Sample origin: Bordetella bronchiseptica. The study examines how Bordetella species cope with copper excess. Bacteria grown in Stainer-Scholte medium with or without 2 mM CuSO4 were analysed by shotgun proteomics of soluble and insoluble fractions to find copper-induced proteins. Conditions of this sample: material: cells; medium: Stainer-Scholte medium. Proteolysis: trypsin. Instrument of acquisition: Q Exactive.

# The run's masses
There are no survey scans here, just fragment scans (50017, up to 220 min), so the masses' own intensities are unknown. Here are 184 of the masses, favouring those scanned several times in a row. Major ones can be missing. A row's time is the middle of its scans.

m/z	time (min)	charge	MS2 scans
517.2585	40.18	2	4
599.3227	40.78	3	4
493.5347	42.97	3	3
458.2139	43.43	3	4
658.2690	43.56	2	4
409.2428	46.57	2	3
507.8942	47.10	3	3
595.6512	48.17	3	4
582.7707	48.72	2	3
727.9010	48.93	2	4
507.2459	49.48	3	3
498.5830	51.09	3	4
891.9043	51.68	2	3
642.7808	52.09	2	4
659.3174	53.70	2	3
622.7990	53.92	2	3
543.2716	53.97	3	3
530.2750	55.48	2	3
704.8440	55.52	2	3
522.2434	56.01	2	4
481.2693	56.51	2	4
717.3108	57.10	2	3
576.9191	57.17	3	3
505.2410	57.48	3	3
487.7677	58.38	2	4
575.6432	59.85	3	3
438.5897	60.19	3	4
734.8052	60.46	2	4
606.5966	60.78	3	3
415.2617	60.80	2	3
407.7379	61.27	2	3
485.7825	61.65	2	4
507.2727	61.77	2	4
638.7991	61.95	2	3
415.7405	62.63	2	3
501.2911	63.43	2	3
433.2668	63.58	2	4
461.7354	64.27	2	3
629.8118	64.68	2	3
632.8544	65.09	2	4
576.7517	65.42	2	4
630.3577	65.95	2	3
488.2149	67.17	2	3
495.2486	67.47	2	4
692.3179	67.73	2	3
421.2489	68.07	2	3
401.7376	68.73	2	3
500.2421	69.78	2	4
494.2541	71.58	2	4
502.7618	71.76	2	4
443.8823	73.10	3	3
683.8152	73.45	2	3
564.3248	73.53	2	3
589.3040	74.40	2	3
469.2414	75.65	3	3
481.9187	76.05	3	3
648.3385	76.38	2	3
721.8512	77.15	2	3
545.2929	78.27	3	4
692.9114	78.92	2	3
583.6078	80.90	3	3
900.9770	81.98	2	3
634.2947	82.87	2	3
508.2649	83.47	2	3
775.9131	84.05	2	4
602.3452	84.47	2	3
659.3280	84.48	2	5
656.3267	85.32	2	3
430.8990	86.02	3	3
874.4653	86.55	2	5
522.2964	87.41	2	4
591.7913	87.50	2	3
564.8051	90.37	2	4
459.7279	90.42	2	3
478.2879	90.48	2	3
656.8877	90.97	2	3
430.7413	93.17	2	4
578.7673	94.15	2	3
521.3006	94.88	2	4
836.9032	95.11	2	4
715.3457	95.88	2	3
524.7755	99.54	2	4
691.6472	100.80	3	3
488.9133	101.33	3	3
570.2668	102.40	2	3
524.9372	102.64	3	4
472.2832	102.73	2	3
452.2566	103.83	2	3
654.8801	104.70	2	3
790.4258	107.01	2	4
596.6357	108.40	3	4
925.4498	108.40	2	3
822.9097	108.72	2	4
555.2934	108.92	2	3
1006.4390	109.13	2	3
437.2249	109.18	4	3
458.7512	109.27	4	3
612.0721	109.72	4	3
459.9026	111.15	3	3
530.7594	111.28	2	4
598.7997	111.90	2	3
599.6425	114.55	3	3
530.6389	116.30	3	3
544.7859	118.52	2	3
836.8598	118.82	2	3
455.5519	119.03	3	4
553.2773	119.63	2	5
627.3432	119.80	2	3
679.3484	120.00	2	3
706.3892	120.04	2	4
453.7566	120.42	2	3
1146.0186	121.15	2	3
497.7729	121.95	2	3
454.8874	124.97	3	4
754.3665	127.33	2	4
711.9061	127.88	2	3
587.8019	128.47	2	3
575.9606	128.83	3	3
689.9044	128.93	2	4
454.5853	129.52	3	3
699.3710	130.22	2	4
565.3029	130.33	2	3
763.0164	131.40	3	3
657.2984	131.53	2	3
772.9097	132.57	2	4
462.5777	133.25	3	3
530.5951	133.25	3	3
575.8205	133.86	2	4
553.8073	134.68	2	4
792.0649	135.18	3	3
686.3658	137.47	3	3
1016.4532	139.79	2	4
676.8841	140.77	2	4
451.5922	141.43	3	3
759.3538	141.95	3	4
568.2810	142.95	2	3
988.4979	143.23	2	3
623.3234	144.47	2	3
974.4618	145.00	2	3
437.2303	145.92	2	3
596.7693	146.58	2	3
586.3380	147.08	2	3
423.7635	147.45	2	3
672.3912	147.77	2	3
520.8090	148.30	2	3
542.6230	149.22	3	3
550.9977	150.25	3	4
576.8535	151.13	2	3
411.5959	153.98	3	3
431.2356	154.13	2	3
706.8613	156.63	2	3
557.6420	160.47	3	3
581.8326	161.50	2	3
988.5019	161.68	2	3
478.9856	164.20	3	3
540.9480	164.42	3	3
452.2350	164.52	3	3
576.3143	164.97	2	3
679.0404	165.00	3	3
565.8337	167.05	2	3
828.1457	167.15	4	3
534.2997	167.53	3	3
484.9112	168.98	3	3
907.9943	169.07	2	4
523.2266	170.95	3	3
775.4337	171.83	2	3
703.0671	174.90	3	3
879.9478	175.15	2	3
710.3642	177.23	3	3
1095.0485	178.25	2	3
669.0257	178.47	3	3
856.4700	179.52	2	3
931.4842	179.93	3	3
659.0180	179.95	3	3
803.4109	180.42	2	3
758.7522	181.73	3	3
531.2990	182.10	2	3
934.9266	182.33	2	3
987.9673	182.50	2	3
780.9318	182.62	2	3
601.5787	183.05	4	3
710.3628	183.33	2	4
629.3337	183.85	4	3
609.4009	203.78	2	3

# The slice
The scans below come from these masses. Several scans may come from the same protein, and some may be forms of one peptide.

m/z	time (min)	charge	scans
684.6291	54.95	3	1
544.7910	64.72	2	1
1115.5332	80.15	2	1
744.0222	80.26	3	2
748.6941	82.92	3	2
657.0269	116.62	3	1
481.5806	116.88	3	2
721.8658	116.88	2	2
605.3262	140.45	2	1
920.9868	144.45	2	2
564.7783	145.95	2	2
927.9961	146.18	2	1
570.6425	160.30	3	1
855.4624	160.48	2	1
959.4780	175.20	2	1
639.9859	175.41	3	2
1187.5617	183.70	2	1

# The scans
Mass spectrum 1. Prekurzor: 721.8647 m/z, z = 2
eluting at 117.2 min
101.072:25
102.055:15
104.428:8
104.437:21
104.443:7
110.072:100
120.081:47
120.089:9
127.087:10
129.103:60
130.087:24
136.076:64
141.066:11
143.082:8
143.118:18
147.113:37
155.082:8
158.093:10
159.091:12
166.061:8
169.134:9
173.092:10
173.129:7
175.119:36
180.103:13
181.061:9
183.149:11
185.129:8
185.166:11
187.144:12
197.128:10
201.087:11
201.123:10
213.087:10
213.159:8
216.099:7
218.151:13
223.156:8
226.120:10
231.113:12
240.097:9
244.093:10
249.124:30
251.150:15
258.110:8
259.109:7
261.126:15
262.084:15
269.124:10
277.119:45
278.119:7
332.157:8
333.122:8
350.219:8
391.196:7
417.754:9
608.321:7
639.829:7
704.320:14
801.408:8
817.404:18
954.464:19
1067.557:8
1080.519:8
Peak annotations:
- 101.07: Q immonium
- 102.06: a_1
- 110.07: H immonium
- 120.08: F immonium
- 129.10: y_1-H2O
- 130.09: y_1-NH3
- 147.11: y_1
- 201.12: y_2-NH3
- 218.15: y_2
- 249.12: a_2
- 259.11: b_2-H2O
- 277.12: b_2
- 350.22: int VLH
- 608.32: b_5-H2O
- 704.32: y_6
- 817.40: y_7
- 954.46: y_8
- 1067.56: y_9
Match: EFVLHLNDEQAK, 99%
Source protein: Glutamate synthase [NADPH] small chain (BB4841, A0A0H3LRU8)

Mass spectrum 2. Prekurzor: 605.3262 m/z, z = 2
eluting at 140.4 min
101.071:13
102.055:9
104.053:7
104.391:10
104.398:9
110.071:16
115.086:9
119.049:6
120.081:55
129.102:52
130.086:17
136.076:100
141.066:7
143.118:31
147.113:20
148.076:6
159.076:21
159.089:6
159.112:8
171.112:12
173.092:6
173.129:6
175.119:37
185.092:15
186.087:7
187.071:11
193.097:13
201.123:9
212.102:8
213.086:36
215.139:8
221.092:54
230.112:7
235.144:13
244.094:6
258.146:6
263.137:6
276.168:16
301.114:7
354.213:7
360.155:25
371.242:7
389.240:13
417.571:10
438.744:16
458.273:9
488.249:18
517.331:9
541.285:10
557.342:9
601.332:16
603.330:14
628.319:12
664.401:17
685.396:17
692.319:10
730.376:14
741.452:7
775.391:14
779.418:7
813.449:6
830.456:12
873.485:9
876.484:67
Peak annotations:
- 102.06: E immonium
- 120.08: F immonium
- 129.10: y_1-H2O
- 130.09: y_1-NH3
- 136.08: Y immonium
- 147.11: y_1
- 193.10: a_2
- 221.09: b_2
- 258.15: y_2-H2O
- 360.16: int PDF
- 389.24: y_3
- 438.74: y_7^2
- 488.25: int PDFK
- 517.33: y_4
- 601.33: int PDFKL
- 664.40: y_5
- 730.38: int PDFKLE
- 779.42: y_6
- 876.48: y_7
Match: YGIPDFKLEK, 99%
Source protein: Glutamate synthase [NADPH] small chain (BB4841, A0A0H3LRU8)

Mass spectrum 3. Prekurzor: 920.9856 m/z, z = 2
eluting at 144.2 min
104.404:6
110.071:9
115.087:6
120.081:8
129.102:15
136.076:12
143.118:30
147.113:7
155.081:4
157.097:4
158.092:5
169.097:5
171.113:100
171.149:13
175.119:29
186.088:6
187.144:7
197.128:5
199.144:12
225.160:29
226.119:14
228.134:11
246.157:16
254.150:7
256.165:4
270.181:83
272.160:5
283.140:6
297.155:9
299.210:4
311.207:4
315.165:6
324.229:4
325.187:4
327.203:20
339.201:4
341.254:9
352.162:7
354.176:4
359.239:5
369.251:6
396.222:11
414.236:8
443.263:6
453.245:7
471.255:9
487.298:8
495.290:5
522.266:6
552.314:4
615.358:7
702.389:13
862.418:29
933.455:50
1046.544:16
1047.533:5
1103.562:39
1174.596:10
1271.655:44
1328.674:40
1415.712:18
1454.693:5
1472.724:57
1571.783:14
Peak annotations:
- 129.10: int VG-CO
- 143.12: a_2
- 155.08: int GP
- 157.10: int VG
- 158.09: y_1-NH3
- 169.10: int PA
- 171.11: b_2
- 171.15: int VV-CO
- 175.12: y_1
- 199.14: int VV
- 226.12: int GPA
- 246.16: y_2
- 256.17: int VVG
- 270.18: b_3
- 283.14: int GPAG
- 327.20: int AVVG
- 339.20: int PAGL
- 341.25: a_4
- 359.24: y_3
- 369.25: b_4
- 487.30: y_4
- 495.29: b_6-H2O
- 552.31: b_7-H2O
- 615.36: y_5
- 702.39: y_6
- 862.42: y_7
- 933.46: y_8
- 1046.54: y_9
- 1103.56: y_10
- 1174.60: y_11
- 1271.66: y_12
- 1328.67: y_13
- 1415.71: y_14
- 1472.72: y_15
- 1571.78: y_16
Match: VAVVGSGPAGLAC(cam)SQQLAR, 99%
Source protein: Glutamate synthase [NADPH] small chain (BB4841, A0A0H3LRU8)

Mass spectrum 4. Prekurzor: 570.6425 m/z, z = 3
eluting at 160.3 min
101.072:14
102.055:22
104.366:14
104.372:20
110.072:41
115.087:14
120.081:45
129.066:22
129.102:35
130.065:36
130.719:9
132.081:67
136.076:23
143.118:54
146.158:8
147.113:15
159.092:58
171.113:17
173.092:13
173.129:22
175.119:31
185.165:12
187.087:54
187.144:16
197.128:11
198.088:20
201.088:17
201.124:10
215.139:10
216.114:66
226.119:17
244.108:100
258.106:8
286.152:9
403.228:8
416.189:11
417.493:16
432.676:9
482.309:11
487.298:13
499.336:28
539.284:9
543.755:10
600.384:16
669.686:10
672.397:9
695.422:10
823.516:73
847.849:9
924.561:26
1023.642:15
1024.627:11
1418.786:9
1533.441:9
Peak annotations:
- 101.07: Q immonium
- 102.06: E immonium
- 129.10: y_1-H2O
- 147.11: y_1
- 159.09: W immonium
- 216.11: a_2
- 244.11: b_2
- 258.11: int AEG
- 482.31: y_4-NH3
- 499.34: y_4
- 823.52: y_7
- 924.56: y_8
- 1023.64: y_9
Match: GWAEGWVTPQVPVRK, 90%
Source protein: Glutamate synthase [NADPH] small chain (BB4841, A0A0H3LRU8)

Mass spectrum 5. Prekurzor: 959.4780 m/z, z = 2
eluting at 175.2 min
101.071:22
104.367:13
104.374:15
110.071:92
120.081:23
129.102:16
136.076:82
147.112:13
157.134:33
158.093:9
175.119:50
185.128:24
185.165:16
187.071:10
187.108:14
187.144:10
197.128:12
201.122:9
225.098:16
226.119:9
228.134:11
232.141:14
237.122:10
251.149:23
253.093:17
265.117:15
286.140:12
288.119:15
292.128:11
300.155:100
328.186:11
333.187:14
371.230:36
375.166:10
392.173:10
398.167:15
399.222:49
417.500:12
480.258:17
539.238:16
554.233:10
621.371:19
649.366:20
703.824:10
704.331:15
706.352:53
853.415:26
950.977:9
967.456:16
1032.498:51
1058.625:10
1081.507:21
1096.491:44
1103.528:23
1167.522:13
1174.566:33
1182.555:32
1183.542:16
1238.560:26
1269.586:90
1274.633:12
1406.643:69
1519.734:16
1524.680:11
Peak annotations:
- 110.07: H immonium
- 120.08: F immonium
- 157.13: a_2
- 158.09: y_1-NH3
- 175.12: y_1
- 185.13: b_2
- 225.10: int HS
- 232.14: y_2
- 251.15: int LH
- 300.16: b_3
- 328.19: int LDV
- 333.19: y_3
- 371.23: a_4
- 399.22: b_4
- 480.26: y_4
- 621.37: a_6
- 649.37: b_6
- 703.82: y_12^2
- 704.33: y_12^2+i
- 706.35: y_6
- 853.42: y_7
- 967.46: y_8
- 1081.51: y_9
- 1182.56: y_10
- 1269.59: y_11
- 1406.64: y_12
- 1519.73: y_13
Match: ALDVLHSTNNFPEFTGR, 99%
Source protein: Glutamate synthase [NADPH] small chain (BB4841, A0A0H3LRU8)
Apparently also in the isolation window: GAYTGEVAAPM(ox)LAEFGC(cam)R [z=2] - b_3 292.13, y_3 392.17, y_4 539.24, y_9 1096.49, y_10 1167.52, y_11 1238.56

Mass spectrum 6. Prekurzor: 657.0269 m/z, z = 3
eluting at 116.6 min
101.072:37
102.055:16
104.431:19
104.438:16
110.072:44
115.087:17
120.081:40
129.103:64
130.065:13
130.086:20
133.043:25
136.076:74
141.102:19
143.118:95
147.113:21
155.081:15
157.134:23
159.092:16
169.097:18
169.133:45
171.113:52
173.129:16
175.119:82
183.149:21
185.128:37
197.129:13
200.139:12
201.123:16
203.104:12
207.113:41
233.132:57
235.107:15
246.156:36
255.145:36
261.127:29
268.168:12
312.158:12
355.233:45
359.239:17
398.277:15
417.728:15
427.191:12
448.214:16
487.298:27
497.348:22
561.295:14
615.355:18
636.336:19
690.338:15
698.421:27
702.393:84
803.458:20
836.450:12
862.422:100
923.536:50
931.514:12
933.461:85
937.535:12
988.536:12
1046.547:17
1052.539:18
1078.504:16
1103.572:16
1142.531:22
Relative to scan 3, the neutral mass is about 128.10 Da heavier. Recurring here: scan 3's y_3, y_4, y_5, y_6, y_7, y_8, y_9 and y_10. Shifted by that mass: scan 3's b_3 to 398.28 (b_4 here), b_4 to 497.35 (b_5 here).
Peak annotations:
- 101.07: Q immonium
- 133.04: C(cam) immonium
- 141.10: b_3-H2O^2
- 175.12: y_1
- 246.16: y_2
- 359.24: y_3
- 398.28: b_4
- 487.30: y_4
- 497.35: b_5
- 615.36: y_5
- 636.34: y_12^2
- 698.42: b_8
- 702.39: y_6
- 862.42: y_7
- 923.54: b_11
- 933.46: y_8
- 1046.55: y_9
- 1103.57: y_10
Match: KVAVVGSGPAGLAC(cam)SQQLAR, 99%
Source protein: Glutamate synthase [NADPH] small chain (BB4841, A0A0H3LRU8)

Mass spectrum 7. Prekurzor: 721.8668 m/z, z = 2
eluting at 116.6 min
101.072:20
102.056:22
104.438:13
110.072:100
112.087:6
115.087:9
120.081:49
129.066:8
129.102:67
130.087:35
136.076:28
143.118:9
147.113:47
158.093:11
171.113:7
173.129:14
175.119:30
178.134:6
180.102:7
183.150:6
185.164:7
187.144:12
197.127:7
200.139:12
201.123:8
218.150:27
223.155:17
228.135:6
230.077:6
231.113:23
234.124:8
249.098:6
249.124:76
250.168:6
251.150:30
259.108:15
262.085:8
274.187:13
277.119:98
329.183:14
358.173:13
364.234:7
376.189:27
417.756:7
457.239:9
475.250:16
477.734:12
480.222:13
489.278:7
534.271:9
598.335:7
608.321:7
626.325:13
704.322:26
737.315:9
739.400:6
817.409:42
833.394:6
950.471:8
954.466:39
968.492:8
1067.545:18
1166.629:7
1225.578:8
The same precursor as scan 1. The peaks in common include that scan's b_2, y_1, y_2, y_6, y_7, y_8 and y_9.
Peak annotations:
- 101.07: Q immonium
- 102.06: a_1
- 110.07: H immonium
- 120.08: F immonium
- 129.10: y_1-H2O
- 130.09: y_1-NH3
- 147.11: y_1
- 200.14: y_2-H2O
- 201.12: y_2-NH3
- 218.15: y_2
- 223.16: int LH-CO
- 228.14: int LN
- 230.08: int ND
- 249.12: a_2
- 251.15: int LH
- 259.11: b_2-H2O
- 277.12: b_2
- 329.18: y_3-NH3
- 358.17: b_3-H2O
- 364.23: int LHL
- 376.19: b_3
- 457.24: y_4-H2O
- 475.25: y_4
- 477.73: y_8^2
- 480.22: int HLND
- 489.28: b_4
- 534.27: y_9^2
- 598.34: a_5
- 608.32: b_5-H2O
- 626.33: b_5
- 704.32: y_6
- 739.40: b_6
- 817.41: y_7
- 950.47: b_8-H2O
- 954.47: y_8
- 968.49: b_8
- 1067.55: y_9
- 1166.63: y_10
- 1225.58: b_10
Match: EFVLHLNDEQAK, 99%
Source protein: Glutamate synthase [NADPH] small chain (BB4841, A0A0H3LRU8)

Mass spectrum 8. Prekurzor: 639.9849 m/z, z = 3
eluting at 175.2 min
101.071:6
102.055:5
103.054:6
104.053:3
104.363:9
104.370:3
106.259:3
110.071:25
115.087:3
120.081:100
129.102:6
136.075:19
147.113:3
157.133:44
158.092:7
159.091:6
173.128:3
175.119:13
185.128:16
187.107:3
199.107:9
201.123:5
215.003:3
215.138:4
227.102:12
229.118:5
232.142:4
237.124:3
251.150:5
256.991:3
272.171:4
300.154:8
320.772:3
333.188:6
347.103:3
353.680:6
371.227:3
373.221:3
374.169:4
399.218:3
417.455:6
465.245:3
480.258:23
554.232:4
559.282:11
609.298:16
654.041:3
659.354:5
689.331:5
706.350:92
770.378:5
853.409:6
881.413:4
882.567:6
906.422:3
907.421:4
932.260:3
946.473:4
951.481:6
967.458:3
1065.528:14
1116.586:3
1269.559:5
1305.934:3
The same neutral mass as scan 5, at another charge and at about the same time. Shared peaks include scan 5's b_4, y_1, y_2, y_3, y_4, y_6, y_7 and y_8.
Peak annotations:
- 102.06: E immonium
- 110.07: H immonium
- 120.08: F immonium
- 157.13: a_2
- 158.09: y_1-NH3
- 175.12: y_1
- 185.13: b_2
- 199.11: int PE-CO
- 201.12: int LD-CO
- 227.10: int PE
- 229.12: int LD
- 232.14: y_2
- 251.15: int LH
- 300.15: b_3
- 333.19: y_3
- 353.68: y_6^2
- 371.23: a_4
- 374.17: int FPE
- 399.22: b_4
- 465.25: int DVLH
- 480.26: y_4
- 609.30: y_5
- 689.33: y_6-NH3
- 706.35: y_6
- 853.41: y_7
- 951.48: b_9
- 967.46: y_8
- 1065.53: b_10
Match: ALDVLHSTNNFPEFTGR, 99%
Source protein: Glutamate synthase [NADPH] small chain (BB4841, A0A0H3LRU8)

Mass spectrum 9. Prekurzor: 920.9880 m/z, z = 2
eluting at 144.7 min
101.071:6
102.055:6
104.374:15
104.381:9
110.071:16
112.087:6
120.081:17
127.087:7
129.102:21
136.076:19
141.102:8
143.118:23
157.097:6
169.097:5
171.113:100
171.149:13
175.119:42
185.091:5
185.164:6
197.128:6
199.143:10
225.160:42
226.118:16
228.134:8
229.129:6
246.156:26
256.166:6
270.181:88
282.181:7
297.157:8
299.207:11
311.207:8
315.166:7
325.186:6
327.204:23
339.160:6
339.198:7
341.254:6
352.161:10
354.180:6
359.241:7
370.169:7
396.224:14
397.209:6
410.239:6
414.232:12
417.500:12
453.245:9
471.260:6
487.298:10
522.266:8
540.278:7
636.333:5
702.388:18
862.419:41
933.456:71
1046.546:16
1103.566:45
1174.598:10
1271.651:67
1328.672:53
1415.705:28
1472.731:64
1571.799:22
Same precursor as scan 3. Recurring here: that scan's y_9, y_10, y_11, y_12, y_13, y_14, y_15 and y_16.
Peak annotations:
- 101.07: Q immonium
- 112.09: R-NH3 immonium
- 129.10: int VG-CO
- 141.10: int PA-CO
- 143.12: a_2
- 157.10: int VG
- 169.10: int PA
- 171.11: b_2
- 171.15: int VV-CO
- 175.12: y_1
- 199.14: int VV
- 226.12: int GPA
- 229.13: y_2-NH3
- 246.16: y_2
- 256.17: int VVG
- 270.18: b_3
- 327.20: int AVVG
- 359.24: y_3
- 410.24: int PAGLA
- 487.30: y_4
- 636.33: y_12^2
- 702.39: y_6
- 862.42: y_7
- 933.46: y_8
- 1046.55: y_9
- 1103.57: y_10
- 1174.60: y_11
- 1271.65: y_12
- 1328.67: y_13
- 1415.71: y_14
- 1472.73: y_15
- 1571.80: y_16
Match: VAVVGSGPAGLAC(cam)SQQLAR, 99%
Source protein: Glutamate synthase [NADPH] small chain (BB4841, A0A0H3LRU8)

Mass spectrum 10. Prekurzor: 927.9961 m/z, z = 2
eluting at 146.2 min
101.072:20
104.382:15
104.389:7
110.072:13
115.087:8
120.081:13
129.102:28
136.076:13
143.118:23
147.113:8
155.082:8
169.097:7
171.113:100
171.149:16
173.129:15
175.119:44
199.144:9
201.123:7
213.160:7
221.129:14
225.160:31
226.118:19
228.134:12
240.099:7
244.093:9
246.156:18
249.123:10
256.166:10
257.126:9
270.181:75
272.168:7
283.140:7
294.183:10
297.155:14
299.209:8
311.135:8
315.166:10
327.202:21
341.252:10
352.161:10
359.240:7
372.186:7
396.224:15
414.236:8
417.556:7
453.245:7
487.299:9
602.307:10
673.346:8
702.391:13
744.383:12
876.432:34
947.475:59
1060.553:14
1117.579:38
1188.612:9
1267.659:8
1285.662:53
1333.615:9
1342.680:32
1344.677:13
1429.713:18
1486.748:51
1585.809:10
Against scan 9, this peptide measures about 14.02 Da heavier. Shared peaks include scan 9's b_2, b_3, y_1, y_2, y_3, y_4 and y_6. Moved by the same mass: that scan's y_7 to 876.43, y_8 to 947.48, y_9 to 1060.55, y_10 to 1117.58, y_11 to 1188.61.
Peak annotations:
- 101.07: Q immonium
- 143.12: a_2
- 155.08: int GP
- 169.10: int PA
- 171.11: b_2
- 171.15: int VV-CO
- 175.12: y_1
- 199.14: int VV
- 226.12: int GPA
- 246.16: y_2
- 256.17: int VVG
- 257.13: int QQ
- 270.18: b_3
- 283.14: int GPAG
- 327.20: int AVVG
- 359.24: y_3
- 487.30: y_4
- 702.39: y_6
- 876.43: y_7
- 947.48: y_8
- 1060.55: y_9
- 1117.58: y_10
- 1188.61: y_11
- 1267.66: y_12-H2O
- 1285.66: y_12
- 1342.68: y_13
- 1429.71: y_14
- 1486.75: y_15
- 1585.81: y_16
Match: VAVVGSGPAGLAC(pam)SQQLAR, 90%
Source protein: Glutamate synthase [NADPH] small chain (BB4841, A0A0H3LRU8)

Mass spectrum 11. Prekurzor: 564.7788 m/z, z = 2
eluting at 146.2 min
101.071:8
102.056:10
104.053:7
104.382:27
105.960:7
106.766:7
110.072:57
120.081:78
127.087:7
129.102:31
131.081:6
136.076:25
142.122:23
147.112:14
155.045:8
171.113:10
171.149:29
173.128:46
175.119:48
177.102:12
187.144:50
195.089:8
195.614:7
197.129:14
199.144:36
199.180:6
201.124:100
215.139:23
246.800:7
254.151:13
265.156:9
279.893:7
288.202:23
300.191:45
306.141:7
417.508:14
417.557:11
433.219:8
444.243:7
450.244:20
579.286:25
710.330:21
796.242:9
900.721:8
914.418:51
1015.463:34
Peak annotations:
- 101.07: Q immonium
- 102.06: E immonium
- 104.05: M immonium
- 120.08: F immonium
- 175.12: y_1
- 187.14: a_2
- 197.13: b_2-H2O
- 215.14: b_2
- 254.15: b_3-H2O
- 433.22: y_3-NH3
- 450.24: y_3
- 579.29: y_4
- 710.33: y_5
- 914.42: y_7
- 1015.46: y_8
Match: ITGFMEFQR, 99%
Source protein: Glutamate synthase [NADPH] small chain (BB4841, A0A0H3LRU8)

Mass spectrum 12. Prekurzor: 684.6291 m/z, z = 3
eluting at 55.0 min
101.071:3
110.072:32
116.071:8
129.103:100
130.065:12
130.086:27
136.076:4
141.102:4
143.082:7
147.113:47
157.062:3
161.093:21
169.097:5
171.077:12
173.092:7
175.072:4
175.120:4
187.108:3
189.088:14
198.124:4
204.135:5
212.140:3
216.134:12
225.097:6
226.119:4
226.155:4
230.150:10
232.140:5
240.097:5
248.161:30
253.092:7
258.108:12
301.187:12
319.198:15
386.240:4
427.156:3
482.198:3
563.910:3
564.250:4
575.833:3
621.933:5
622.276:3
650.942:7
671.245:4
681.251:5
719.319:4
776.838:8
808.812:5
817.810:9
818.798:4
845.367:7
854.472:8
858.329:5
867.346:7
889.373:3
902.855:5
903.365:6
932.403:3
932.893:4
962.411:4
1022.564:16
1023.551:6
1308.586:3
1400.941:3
Peak annotations:
- 110.07: H immonium
- 116.07: y_2-NH3^2
- 129.10: y_1-H2O
- 130.09: y_1-NH3
- 147.11: y_1
- 157.06: int SS-H2O
- 161.09: a_2
- 169.10: int SV-H2O
- 171.08: b_2-H2O
- 173.09: int AT
- 175.07: int SS
- 187.11: int SV
- 189.09: b_2
- 225.10: int SH
- 230.15: y_2-H2O
- 248.16: y_2
- 253.09: int HD
- 258.11: b_3-H2O
- 301.19: y_3-H2O
- 319.20: y_3
- 427.16: int SSHD
- 482.20: b_5-H2O
- 621.93: y_16^3
- 650.94: y_17^3
- 681.25: b_12^2
- 719.32: y_12^2
- 776.84: y_13^2
- 808.81: b_14-H2O^2
- 817.81: b_14^2
- 845.37: y_14^2
- 867.35: b_15^2
- 902.86: b_16^2
- 932.40: y_16^2
Match: TSSSHDEGC(cam)ERDWSVATK, 99%
Source protein: Glutamate synthase [NADPH] small chain (BB4841, A0A0H3LRU8)

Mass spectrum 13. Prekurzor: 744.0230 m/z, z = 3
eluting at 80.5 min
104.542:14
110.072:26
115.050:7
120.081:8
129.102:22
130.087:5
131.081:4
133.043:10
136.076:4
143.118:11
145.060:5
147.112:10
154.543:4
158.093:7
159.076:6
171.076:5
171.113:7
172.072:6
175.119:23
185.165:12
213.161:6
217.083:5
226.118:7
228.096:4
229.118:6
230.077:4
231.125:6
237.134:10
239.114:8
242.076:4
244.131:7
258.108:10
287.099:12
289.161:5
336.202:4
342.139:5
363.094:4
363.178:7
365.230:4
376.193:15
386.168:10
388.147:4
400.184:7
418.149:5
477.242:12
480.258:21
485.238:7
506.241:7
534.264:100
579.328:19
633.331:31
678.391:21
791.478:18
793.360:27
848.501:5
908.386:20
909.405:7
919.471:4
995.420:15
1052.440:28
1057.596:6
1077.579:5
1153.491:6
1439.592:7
Peak annotations:
- 110.07: H immonium
- 115.05: int GG
- 131.08: int TG-CO
- 133.04: C(cam) immonium
- 143.12: int IG-CO
- 145.06: int GS
- 158.09: y_1-NH3
- 159.08: int TG
- 171.11: int IG
- 172.07: int GGG
- 175.12: y_1
- 185.17: int VI-CO
- 213.16: int VI
- 217.08: int DT
- 226.12: b_2-H2O
- 230.08: int GGD
- 237.13: int HV
- 244.13: b_2
- 287.10: int GGGD
- 289.16: y_2
- 336.20: int HVV
- 363.09: int SDC(cam)
- 363.18: b_3-H2O
- 365.23: int KHV
- 376.19: y_3
- 477.24: y_4
- 480.26: b_4
- 534.26: y_5
- 579.33: b_5
- 633.33: y_6
- 678.39: b_6
- 791.48: b_7
- 793.36: y_7
- 848.50: b_8
- 908.39: y_8
- 995.42: y_9
- 1052.44: y_10
- 1077.58: b_11
- 1153.49: y_11
- 1439.59: y_15
Match: DKHVVVIGGGDTGSDC(cam)VGTSNR, 99%
Source protein: Glutamate synthase [NADPH] small chain (BB4841, A0A0H3LRU8)

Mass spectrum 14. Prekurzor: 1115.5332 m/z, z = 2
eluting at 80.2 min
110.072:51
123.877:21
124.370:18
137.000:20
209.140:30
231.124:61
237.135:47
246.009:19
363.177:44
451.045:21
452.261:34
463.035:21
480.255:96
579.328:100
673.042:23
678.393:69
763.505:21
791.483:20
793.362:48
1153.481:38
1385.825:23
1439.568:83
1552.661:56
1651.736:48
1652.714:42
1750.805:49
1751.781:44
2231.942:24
The same neutral mass as scan 13, in a different charge state and at about the same time. Shared peaks include that scan's b_4, b_5, b_6, b_7, y_7, y_11 and y_15.
Peak annotations:
- 110.07: H immonium
- 209.14: int HV-CO
- 237.14: int HV
- 363.18: b_3-H2O
- 452.26: a_4
- 480.26: b_4
- 579.33: b_5
- 678.39: b_6
- 791.48: b_7
- 793.36: y_7
- 1153.48: y_11
- 1439.57: y_15
- 1552.66: y_16
- 1651.74: y_17
- 1750.81: y_18
Match: DKHVVVIGGGDTGSDC(cam)VGTSNR, 90%
Source protein: Glutamate synthase [NADPH] small chain (BB4841, A0A0H3LRU8)

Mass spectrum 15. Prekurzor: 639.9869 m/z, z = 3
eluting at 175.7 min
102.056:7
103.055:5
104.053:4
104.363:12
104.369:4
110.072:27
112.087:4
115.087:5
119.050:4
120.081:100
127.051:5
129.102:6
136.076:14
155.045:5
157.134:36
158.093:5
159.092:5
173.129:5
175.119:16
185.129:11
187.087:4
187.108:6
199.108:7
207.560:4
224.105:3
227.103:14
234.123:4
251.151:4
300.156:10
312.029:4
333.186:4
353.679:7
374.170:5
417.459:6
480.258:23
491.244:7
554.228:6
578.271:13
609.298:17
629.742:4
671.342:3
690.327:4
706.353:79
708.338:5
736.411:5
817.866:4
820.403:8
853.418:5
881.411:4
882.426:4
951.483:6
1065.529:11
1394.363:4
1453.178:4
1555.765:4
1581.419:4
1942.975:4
The same neutral mass as scan 5, at another charge and at about the same time. Shared peaks include scan 5's b_2, b_3, y_1, y_3, y_4, y_6 and y_7.
Peak annotations:
- 102.06: E immonium
- 110.07: H immonium
- 112.09: R-NH3 immonium
- 120.08: F immonium
- 157.13: a_2
- 158.09: y_1-NH3
- 175.12: y_1
- 185.13: b_2
- 199.11: int PE-CO
- 227.10: int PE
- 251.15: int LH
- 300.16: b_3
- 333.19: y_3
- 353.68: y_6^2
- 374.17: int FPE
- 480.26: y_4
- 609.30: y_5
- 706.35: y_6
- 736.41: b_7
- 853.42: y_7
- 951.48: b_9
- 1065.53: b_10
Match: ALDVLHSTNNFPEFTGR, 99%
Source protein: Glutamate synthase [NADPH] small chain (BB4841, A0A0H3LRU8)

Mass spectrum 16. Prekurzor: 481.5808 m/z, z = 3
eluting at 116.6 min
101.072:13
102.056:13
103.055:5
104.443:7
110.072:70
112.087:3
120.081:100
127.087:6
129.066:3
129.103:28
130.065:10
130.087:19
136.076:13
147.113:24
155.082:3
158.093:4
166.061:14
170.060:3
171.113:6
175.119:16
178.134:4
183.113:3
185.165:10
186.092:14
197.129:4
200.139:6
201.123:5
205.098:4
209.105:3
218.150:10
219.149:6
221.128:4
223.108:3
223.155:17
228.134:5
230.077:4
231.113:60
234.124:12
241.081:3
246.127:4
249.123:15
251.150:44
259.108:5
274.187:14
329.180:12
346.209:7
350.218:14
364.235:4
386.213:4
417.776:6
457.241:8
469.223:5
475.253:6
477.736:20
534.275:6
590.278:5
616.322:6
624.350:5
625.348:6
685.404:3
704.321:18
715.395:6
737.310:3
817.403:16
Same neutral mass as scan 7, at another charge and at about the same time. Recurring here: scan 7's y_1, y_2, y_4, y_6, y_7, y_8^2 and y_9^2.
Peak annotations:
- 101.07: Q immonium
- 102.06: a_1
- 110.07: H immonium
- 120.08: F immonium
- 129.10: y_1-H2O
- 130.09: y_1-NH3
- 147.11: y_1
- 200.14: y_2-H2O
- 201.12: y_2-NH3
- 218.15: y_2
- 223.16: int LH-CO
- 228.13: int LN
- 230.08: int ND
- 249.12: a_2
- 251.15: int LH
- 259.11: b_2-H2O
- 329.18: y_3-NH3
- 346.21: y_3
- 350.22: int VLH
- 364.24: int LHL
- 457.24: y_4-H2O
- 469.22: y_8-NH3^2
- 475.25: y_4
- 477.74: y_8^2
- 534.28: y_9^2
- 590.28: y_5
- 704.32: y_6
- 817.40: y_7
Match: EFVLHLNDEQAK, 99%
Source protein: Glutamate synthase [NADPH] small chain (BB4841, A0A0H3LRU8)

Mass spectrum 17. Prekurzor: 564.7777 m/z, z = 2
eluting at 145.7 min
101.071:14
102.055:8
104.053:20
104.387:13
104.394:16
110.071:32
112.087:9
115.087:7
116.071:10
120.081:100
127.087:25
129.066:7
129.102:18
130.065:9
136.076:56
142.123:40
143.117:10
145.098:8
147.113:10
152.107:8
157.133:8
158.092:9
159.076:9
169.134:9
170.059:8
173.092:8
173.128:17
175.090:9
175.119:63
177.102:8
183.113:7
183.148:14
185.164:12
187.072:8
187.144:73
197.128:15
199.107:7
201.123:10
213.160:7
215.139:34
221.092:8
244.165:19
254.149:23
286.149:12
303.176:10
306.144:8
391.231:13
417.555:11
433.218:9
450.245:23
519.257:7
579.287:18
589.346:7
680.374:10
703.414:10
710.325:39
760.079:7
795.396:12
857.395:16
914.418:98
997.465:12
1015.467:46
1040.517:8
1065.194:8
Same precursor as scan 11. Recurring here: that scan's b_2, y_1, y_3, y_4, y_5, y_7 and y_8.
Peak annotations:
- 101.07: Q immonium
- 102.06: E immonium
- 104.05: M immonium
- 112.09: R-NH3 immonium
- 120.08: F immonium
- 158.09: y_1-NH3
- 159.08: int TG
- 175.12: y_1
- 187.14: a_2
- 197.13: b_2-H2O
- 215.14: b_2
- 244.17: a_3
- 254.15: b_3-H2O
- 286.15: y_2-NH3
- 303.18: y_2
- 306.14: int TGF
- 433.22: y_3-NH3
- 450.25: y_3
- 579.29: y_4
- 710.33: y_5
- 857.40: y_6
- 914.42: y_7
- 1015.47: y_8
Match: ITGFMEFQR, 99%
Source protein: Glutamate synthase [NADPH] small chain (BB4841, A0A0H3LRU8)

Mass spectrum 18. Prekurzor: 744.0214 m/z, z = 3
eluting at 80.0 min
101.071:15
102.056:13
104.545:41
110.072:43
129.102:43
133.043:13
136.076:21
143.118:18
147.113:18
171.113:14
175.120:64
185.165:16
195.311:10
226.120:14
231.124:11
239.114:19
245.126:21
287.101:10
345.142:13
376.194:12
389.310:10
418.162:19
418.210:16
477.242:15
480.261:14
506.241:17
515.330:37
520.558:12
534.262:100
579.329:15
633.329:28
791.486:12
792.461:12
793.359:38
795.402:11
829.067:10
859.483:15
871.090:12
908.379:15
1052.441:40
Same precursor as scan 13. Shared peaks include scan 13's y_1, y_3, y_4, y_5, y_6, y_7, y_8 and y_10.
Peak annotations:
- 110.07: H immonium
- 133.04: C(cam) immonium
- 143.12: int IG-CO
- 171.11: int IG
- 175.12: y_1
- 226.12: b_2-H2O
- 287.10: int GGGD
- 376.19: y_3
- 477.24: y_4
- 480.26: b_4
- 534.26: y_5
- 579.33: b_5
- 633.33: y_6
- 791.49: b_7
- 793.36: y_7
- 908.38: y_8
- 1052.44: y_10
Match: DKHVVVIGGGDTGSDC(cam)VGTSNR, 98%
Source protein: Glutamate synthase [NADPH] small chain (BB4841, A0A0H3LRU8)

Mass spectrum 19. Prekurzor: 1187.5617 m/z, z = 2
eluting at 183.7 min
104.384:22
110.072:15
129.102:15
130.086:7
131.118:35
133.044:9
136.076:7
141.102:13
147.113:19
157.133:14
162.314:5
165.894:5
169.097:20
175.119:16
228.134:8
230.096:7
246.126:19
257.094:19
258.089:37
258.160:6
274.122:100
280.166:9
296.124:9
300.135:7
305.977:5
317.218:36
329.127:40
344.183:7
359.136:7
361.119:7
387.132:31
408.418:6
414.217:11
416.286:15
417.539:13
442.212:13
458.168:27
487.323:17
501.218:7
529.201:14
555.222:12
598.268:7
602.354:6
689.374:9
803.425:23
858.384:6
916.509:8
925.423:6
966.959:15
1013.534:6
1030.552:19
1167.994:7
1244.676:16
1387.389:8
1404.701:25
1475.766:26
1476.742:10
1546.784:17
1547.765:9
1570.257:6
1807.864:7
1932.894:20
Peak annotations:
- 129.10: y_1-H2O
- 130.09: y_1-NH3
- 133.04: C(cam) immonium
- 141.10: int PA-CO
- 147.11: y_1
- 169.10: int PA
- 228.13: int LN
- 230.10: int C(cam)P-CO
- 246.13: a_2
- 258.09: int C(cam)P
- 274.12: b_2
- 317.22: y_3
- 329.13: int C(cam)PA
- 361.12: int C(cam)EA
- 387.13: int PC(cam)E
- 414.22: a_4
- 416.29: y_4
- 442.21: b_4
- 458.17: int APC(cam)E
- 487.32: y_5
- 555.22: int PAPC(cam)E
- 602.35: y_6
- 803.43: y_8
- 916.51: y_9
- 966.96: y_18^2
- 1013.53: y_10-NH3
- 1030.55: y_10
- 1244.68: y_12
- 1404.70: y_13
- 1546.78: y_15
Match: IC(cam)PAPC(cam)EAAC(cam)TLNINSDAVGIK, 99%
Source protein: Glutamate synthase [NADPH] small chain (BB4841, A0A0H3LRU8)

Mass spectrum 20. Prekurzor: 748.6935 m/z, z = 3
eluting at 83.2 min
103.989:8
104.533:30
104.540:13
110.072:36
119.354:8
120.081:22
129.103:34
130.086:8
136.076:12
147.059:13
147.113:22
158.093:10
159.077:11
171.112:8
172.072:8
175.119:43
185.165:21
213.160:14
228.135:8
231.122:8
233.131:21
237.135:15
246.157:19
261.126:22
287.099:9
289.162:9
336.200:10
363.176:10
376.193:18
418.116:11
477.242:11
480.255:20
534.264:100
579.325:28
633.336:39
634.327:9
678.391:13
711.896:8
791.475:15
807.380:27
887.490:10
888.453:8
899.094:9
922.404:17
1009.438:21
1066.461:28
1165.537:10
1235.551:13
Relative to scan 14, this peptide measures about 14.01 Da heavier. Shared peaks include that scan's b_4, b_5, b_6 and b_7. Moved by the same mass: that scan's y_7 to 807.38.
Peak annotations:
- 110.07: H immonium
- 158.09: y_1-NH3
- 159.08: int TG
- 171.11: int IG
- 172.07: int GGG
- 175.12: y_1
- 185.17: int VI-CO
- 213.16: int VI
- 228.14: int IGG
- 237.14: int HV
- 287.10: int GGGD
- 289.16: y_2
- 363.18: b_3-H2O
- 376.19: y_3
- 477.24: y_4
- 480.26: b_4
- 534.26: y_5
- 579.33: b_5
- 633.34: y_6
- 678.39: b_6
- 791.48: b_7
- 807.38: y_7
- 922.40: y_8
- 1009.44: y_9
- 1066.46: y_10
Match: DKHVVVIGGGDTGSDC(pam)VGTSNR, 90%
Source protein: Glutamate synthase [NADPH] small chain (BB4841, A0A0H3LRU8)

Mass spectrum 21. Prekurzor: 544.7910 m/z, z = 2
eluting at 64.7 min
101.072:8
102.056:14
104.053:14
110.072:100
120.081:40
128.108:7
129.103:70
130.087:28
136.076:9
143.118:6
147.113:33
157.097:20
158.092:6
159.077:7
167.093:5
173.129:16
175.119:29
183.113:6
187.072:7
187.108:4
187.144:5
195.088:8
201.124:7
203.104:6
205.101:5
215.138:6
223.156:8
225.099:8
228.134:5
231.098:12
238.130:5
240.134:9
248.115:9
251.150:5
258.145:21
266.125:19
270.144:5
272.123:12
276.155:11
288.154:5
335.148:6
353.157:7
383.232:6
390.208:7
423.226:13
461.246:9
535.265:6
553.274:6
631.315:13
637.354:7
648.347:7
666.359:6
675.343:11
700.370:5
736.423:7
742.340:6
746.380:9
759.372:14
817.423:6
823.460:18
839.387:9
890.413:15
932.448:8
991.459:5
Peak annotations:
- 101.07: a_2
- 102.06: E immonium
- 110.07: H immonium
- 120.08: F immonium
- 129.10: y_1-H2O
- 130.09: y_1-NH3
- 147.11: y_1
- 167.09: int GH-CO
- 187.11: int SV
- 187.14: int TL-CO
- 195.09: int GH
- 215.14: int TL
- 225.10: int HS
- 238.13: a_3
- 248.12: b_3-H2O
- 258.15: y_2-H2O
- 266.13: b_3
- 270.14: int SVT-H2O
- 276.16: y_2
- 288.15: int SVT
- 335.15: b_4-H2O
- 353.16: b_4
- 423.23: y_3
- 535.27: b_6-H2O
- 553.27: b_6
- 637.35: y_5
- 648.35: b_7-H2O
- 666.36: b_7
- 736.42: y_6
- 823.46: y_7
Match: AGHSVTLFEK, 99%
Source protein: Glutamate synthase [NADPH] small chain (BB4841, A0A0H3LRU8)
Apparently also in the isolation window: VTMQNLNDR [z=2] - y_1 175.12, b_2 201.12, y_5 631.32, y_6 759.37, y_7 890.41, y_8 991.46

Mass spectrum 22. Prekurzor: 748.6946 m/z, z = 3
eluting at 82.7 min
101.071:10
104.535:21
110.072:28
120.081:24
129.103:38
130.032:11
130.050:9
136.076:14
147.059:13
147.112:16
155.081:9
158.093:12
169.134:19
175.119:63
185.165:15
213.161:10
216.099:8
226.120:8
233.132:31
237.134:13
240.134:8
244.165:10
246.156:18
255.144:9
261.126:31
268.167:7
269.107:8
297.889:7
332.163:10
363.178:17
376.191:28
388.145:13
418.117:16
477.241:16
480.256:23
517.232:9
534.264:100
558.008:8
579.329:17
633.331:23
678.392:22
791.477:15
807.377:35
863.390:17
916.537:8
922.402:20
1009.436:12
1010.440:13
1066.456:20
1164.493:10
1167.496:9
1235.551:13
Same precursor as scan 20. Recurring here: that scan's y_3, y_4, y_5, y_6, y_7, y_8, y_9 and y_10.
Peak annotations:
- 110.07: H immonium
- 158.09: y_1-NH3
- 175.12: y_1
- 185.17: int VI-CO
- 213.16: int VI
- 226.12: b_2-H2O
- 237.13: int HV
- 363.18: b_3-H2O
- 376.19: y_3
- 477.24: y_4
- 480.26: b_4
- 517.23: y_5-NH3
- 534.26: y_5
- 579.33: b_5
- 633.33: y_6
- 678.39: b_6
- 791.48: b_7
- 807.38: y_7
- 922.40: y_8
- 1009.44: y_9
- 1010.44: y_9+i
- 1066.46: y_10
- 1167.50: y_11
Match: DKHVVVIGGGDTGSDC(pam)VGTSNR, 90%
Source protein: Glutamate synthase [NADPH] small chain (BB4841, A0A0H3LRU8)

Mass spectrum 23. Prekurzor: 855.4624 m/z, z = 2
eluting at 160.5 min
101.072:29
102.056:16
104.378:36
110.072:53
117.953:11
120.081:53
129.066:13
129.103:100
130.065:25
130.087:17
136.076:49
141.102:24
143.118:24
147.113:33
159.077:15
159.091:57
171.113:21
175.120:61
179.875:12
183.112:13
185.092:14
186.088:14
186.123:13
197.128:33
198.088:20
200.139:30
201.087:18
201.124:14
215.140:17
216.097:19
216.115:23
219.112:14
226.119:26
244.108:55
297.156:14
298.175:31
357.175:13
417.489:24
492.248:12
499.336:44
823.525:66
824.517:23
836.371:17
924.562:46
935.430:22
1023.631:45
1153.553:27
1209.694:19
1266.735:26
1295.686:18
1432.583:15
The same neutral mass as scan 4, at another charge and at about the same time. Recurring here: that scan's b_2, y_1, y_4, y_8 and y_9.
Peak annotations:
- 101.07: Q immonium
- 102.06: E immonium
- 129.10: y_1-H2O
- 130.09: y_1-NH3
- 147.11: y_1
- 159.09: W immonium
- 216.12: a_2
- 244.11: b_2
- 298.18: int VTP
- 499.34: y_4
- 924.56: y_8
- 1023.63: y_9
- 1266.74: y_11
Match: GWAEGWVTPQVPVRK, 99%
Source protein: Glutamate synthase [NADPH] small chain (BB4841, A0A0H3LRU8)

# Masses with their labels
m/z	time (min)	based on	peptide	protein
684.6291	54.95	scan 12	TSSSHDEGC(cam)ERDWSVATK	Glutamate synthase [NADPH] small chain (A0A0H3LRU8)
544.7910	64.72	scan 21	AGHSVTLFEK	Glutamate synthase [NADPH] small chain (A0A0H3LRU8)
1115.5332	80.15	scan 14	DKHVVVIGGGDTGSDC(cam)VGTSNR	Glutamate synthase [NADPH] small chain (A0A0H3LRU8)
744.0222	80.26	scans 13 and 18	DKHVVVIGGGDTGSDC(cam)VGTSNR	Glutamate synthase [NADPH] small chain (A0A0H3LRU8)
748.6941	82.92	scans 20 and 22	DKHVVVIGGGDTGSDC(pam)VGTSNR	Glutamate synthase [NADPH] small chain (A0A0H3LRU8)
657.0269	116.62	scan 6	KVAVVGSGPAGLAC(cam)SQQLAR	Glutamate synthase [NADPH] small chain (A0A0H3LRU8)
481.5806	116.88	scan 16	EFVLHLNDEQAK	Glutamate synthase [NADPH] small chain (A0A0H3LRU8)
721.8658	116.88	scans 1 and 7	EFVLHLNDEQAK	Glutamate synthase [NADPH] small chain (A0A0H3LRU8)
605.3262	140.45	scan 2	YGIPDFKLEK	Glutamate synthase [NADPH] small chain (A0A0H3LRU8)
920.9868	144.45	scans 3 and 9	VAVVGSGPAGLAC(cam)SQQLAR	Glutamate synthase [NADPH] small chain (A0A0H3LRU8)
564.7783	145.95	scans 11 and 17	ITGFMEFQR	Glutamate synthase [NADPH] small chain (A0A0H3LRU8)
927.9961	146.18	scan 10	VAVVGSGPAGLAC(pam)SQQLAR	Glutamate synthase [NADPH] small chain (A0A0H3LRU8)
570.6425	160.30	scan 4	GWAEGWVTPQVPVRK	Glutamate synthase [NADPH] small chain (A0A0H3LRU8)
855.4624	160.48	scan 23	GWAEGWVTPQVPVRK	Glutamate synthase [NADPH] small chain (A0A0H3LRU8)
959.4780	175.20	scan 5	ALDVLHSTNNFPEFTGR	Glutamate synthase [NADPH] small chain (A0A0H3LRU8)
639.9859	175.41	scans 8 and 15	ALDVLHSTNNFPEFTGR	Glutamate synthase [NADPH] small chain (A0A0H3LRU8)
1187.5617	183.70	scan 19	IC(cam)PAPC(cam)EAAC(cam)TLNINSDAVGIK	Glutamate synthase [NADPH] small chain (A0A0H3LRU8)

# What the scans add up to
- Scans 1, 2, 3, 4, 5, 6, 7, 8, 9, 10, 11, 12, 13, 14, 15, 16, 17, 18, 19, 20, 21, 22 and 23: 11 peptides of Glutamate synthase [NADPH] small chain (BB4841, A0A0H3LRU8). These scans cover residues 8-16, 33-44, 83-121, 131-145, 149-178, 188-197, 295-316 and 350-367 of its 492 residues.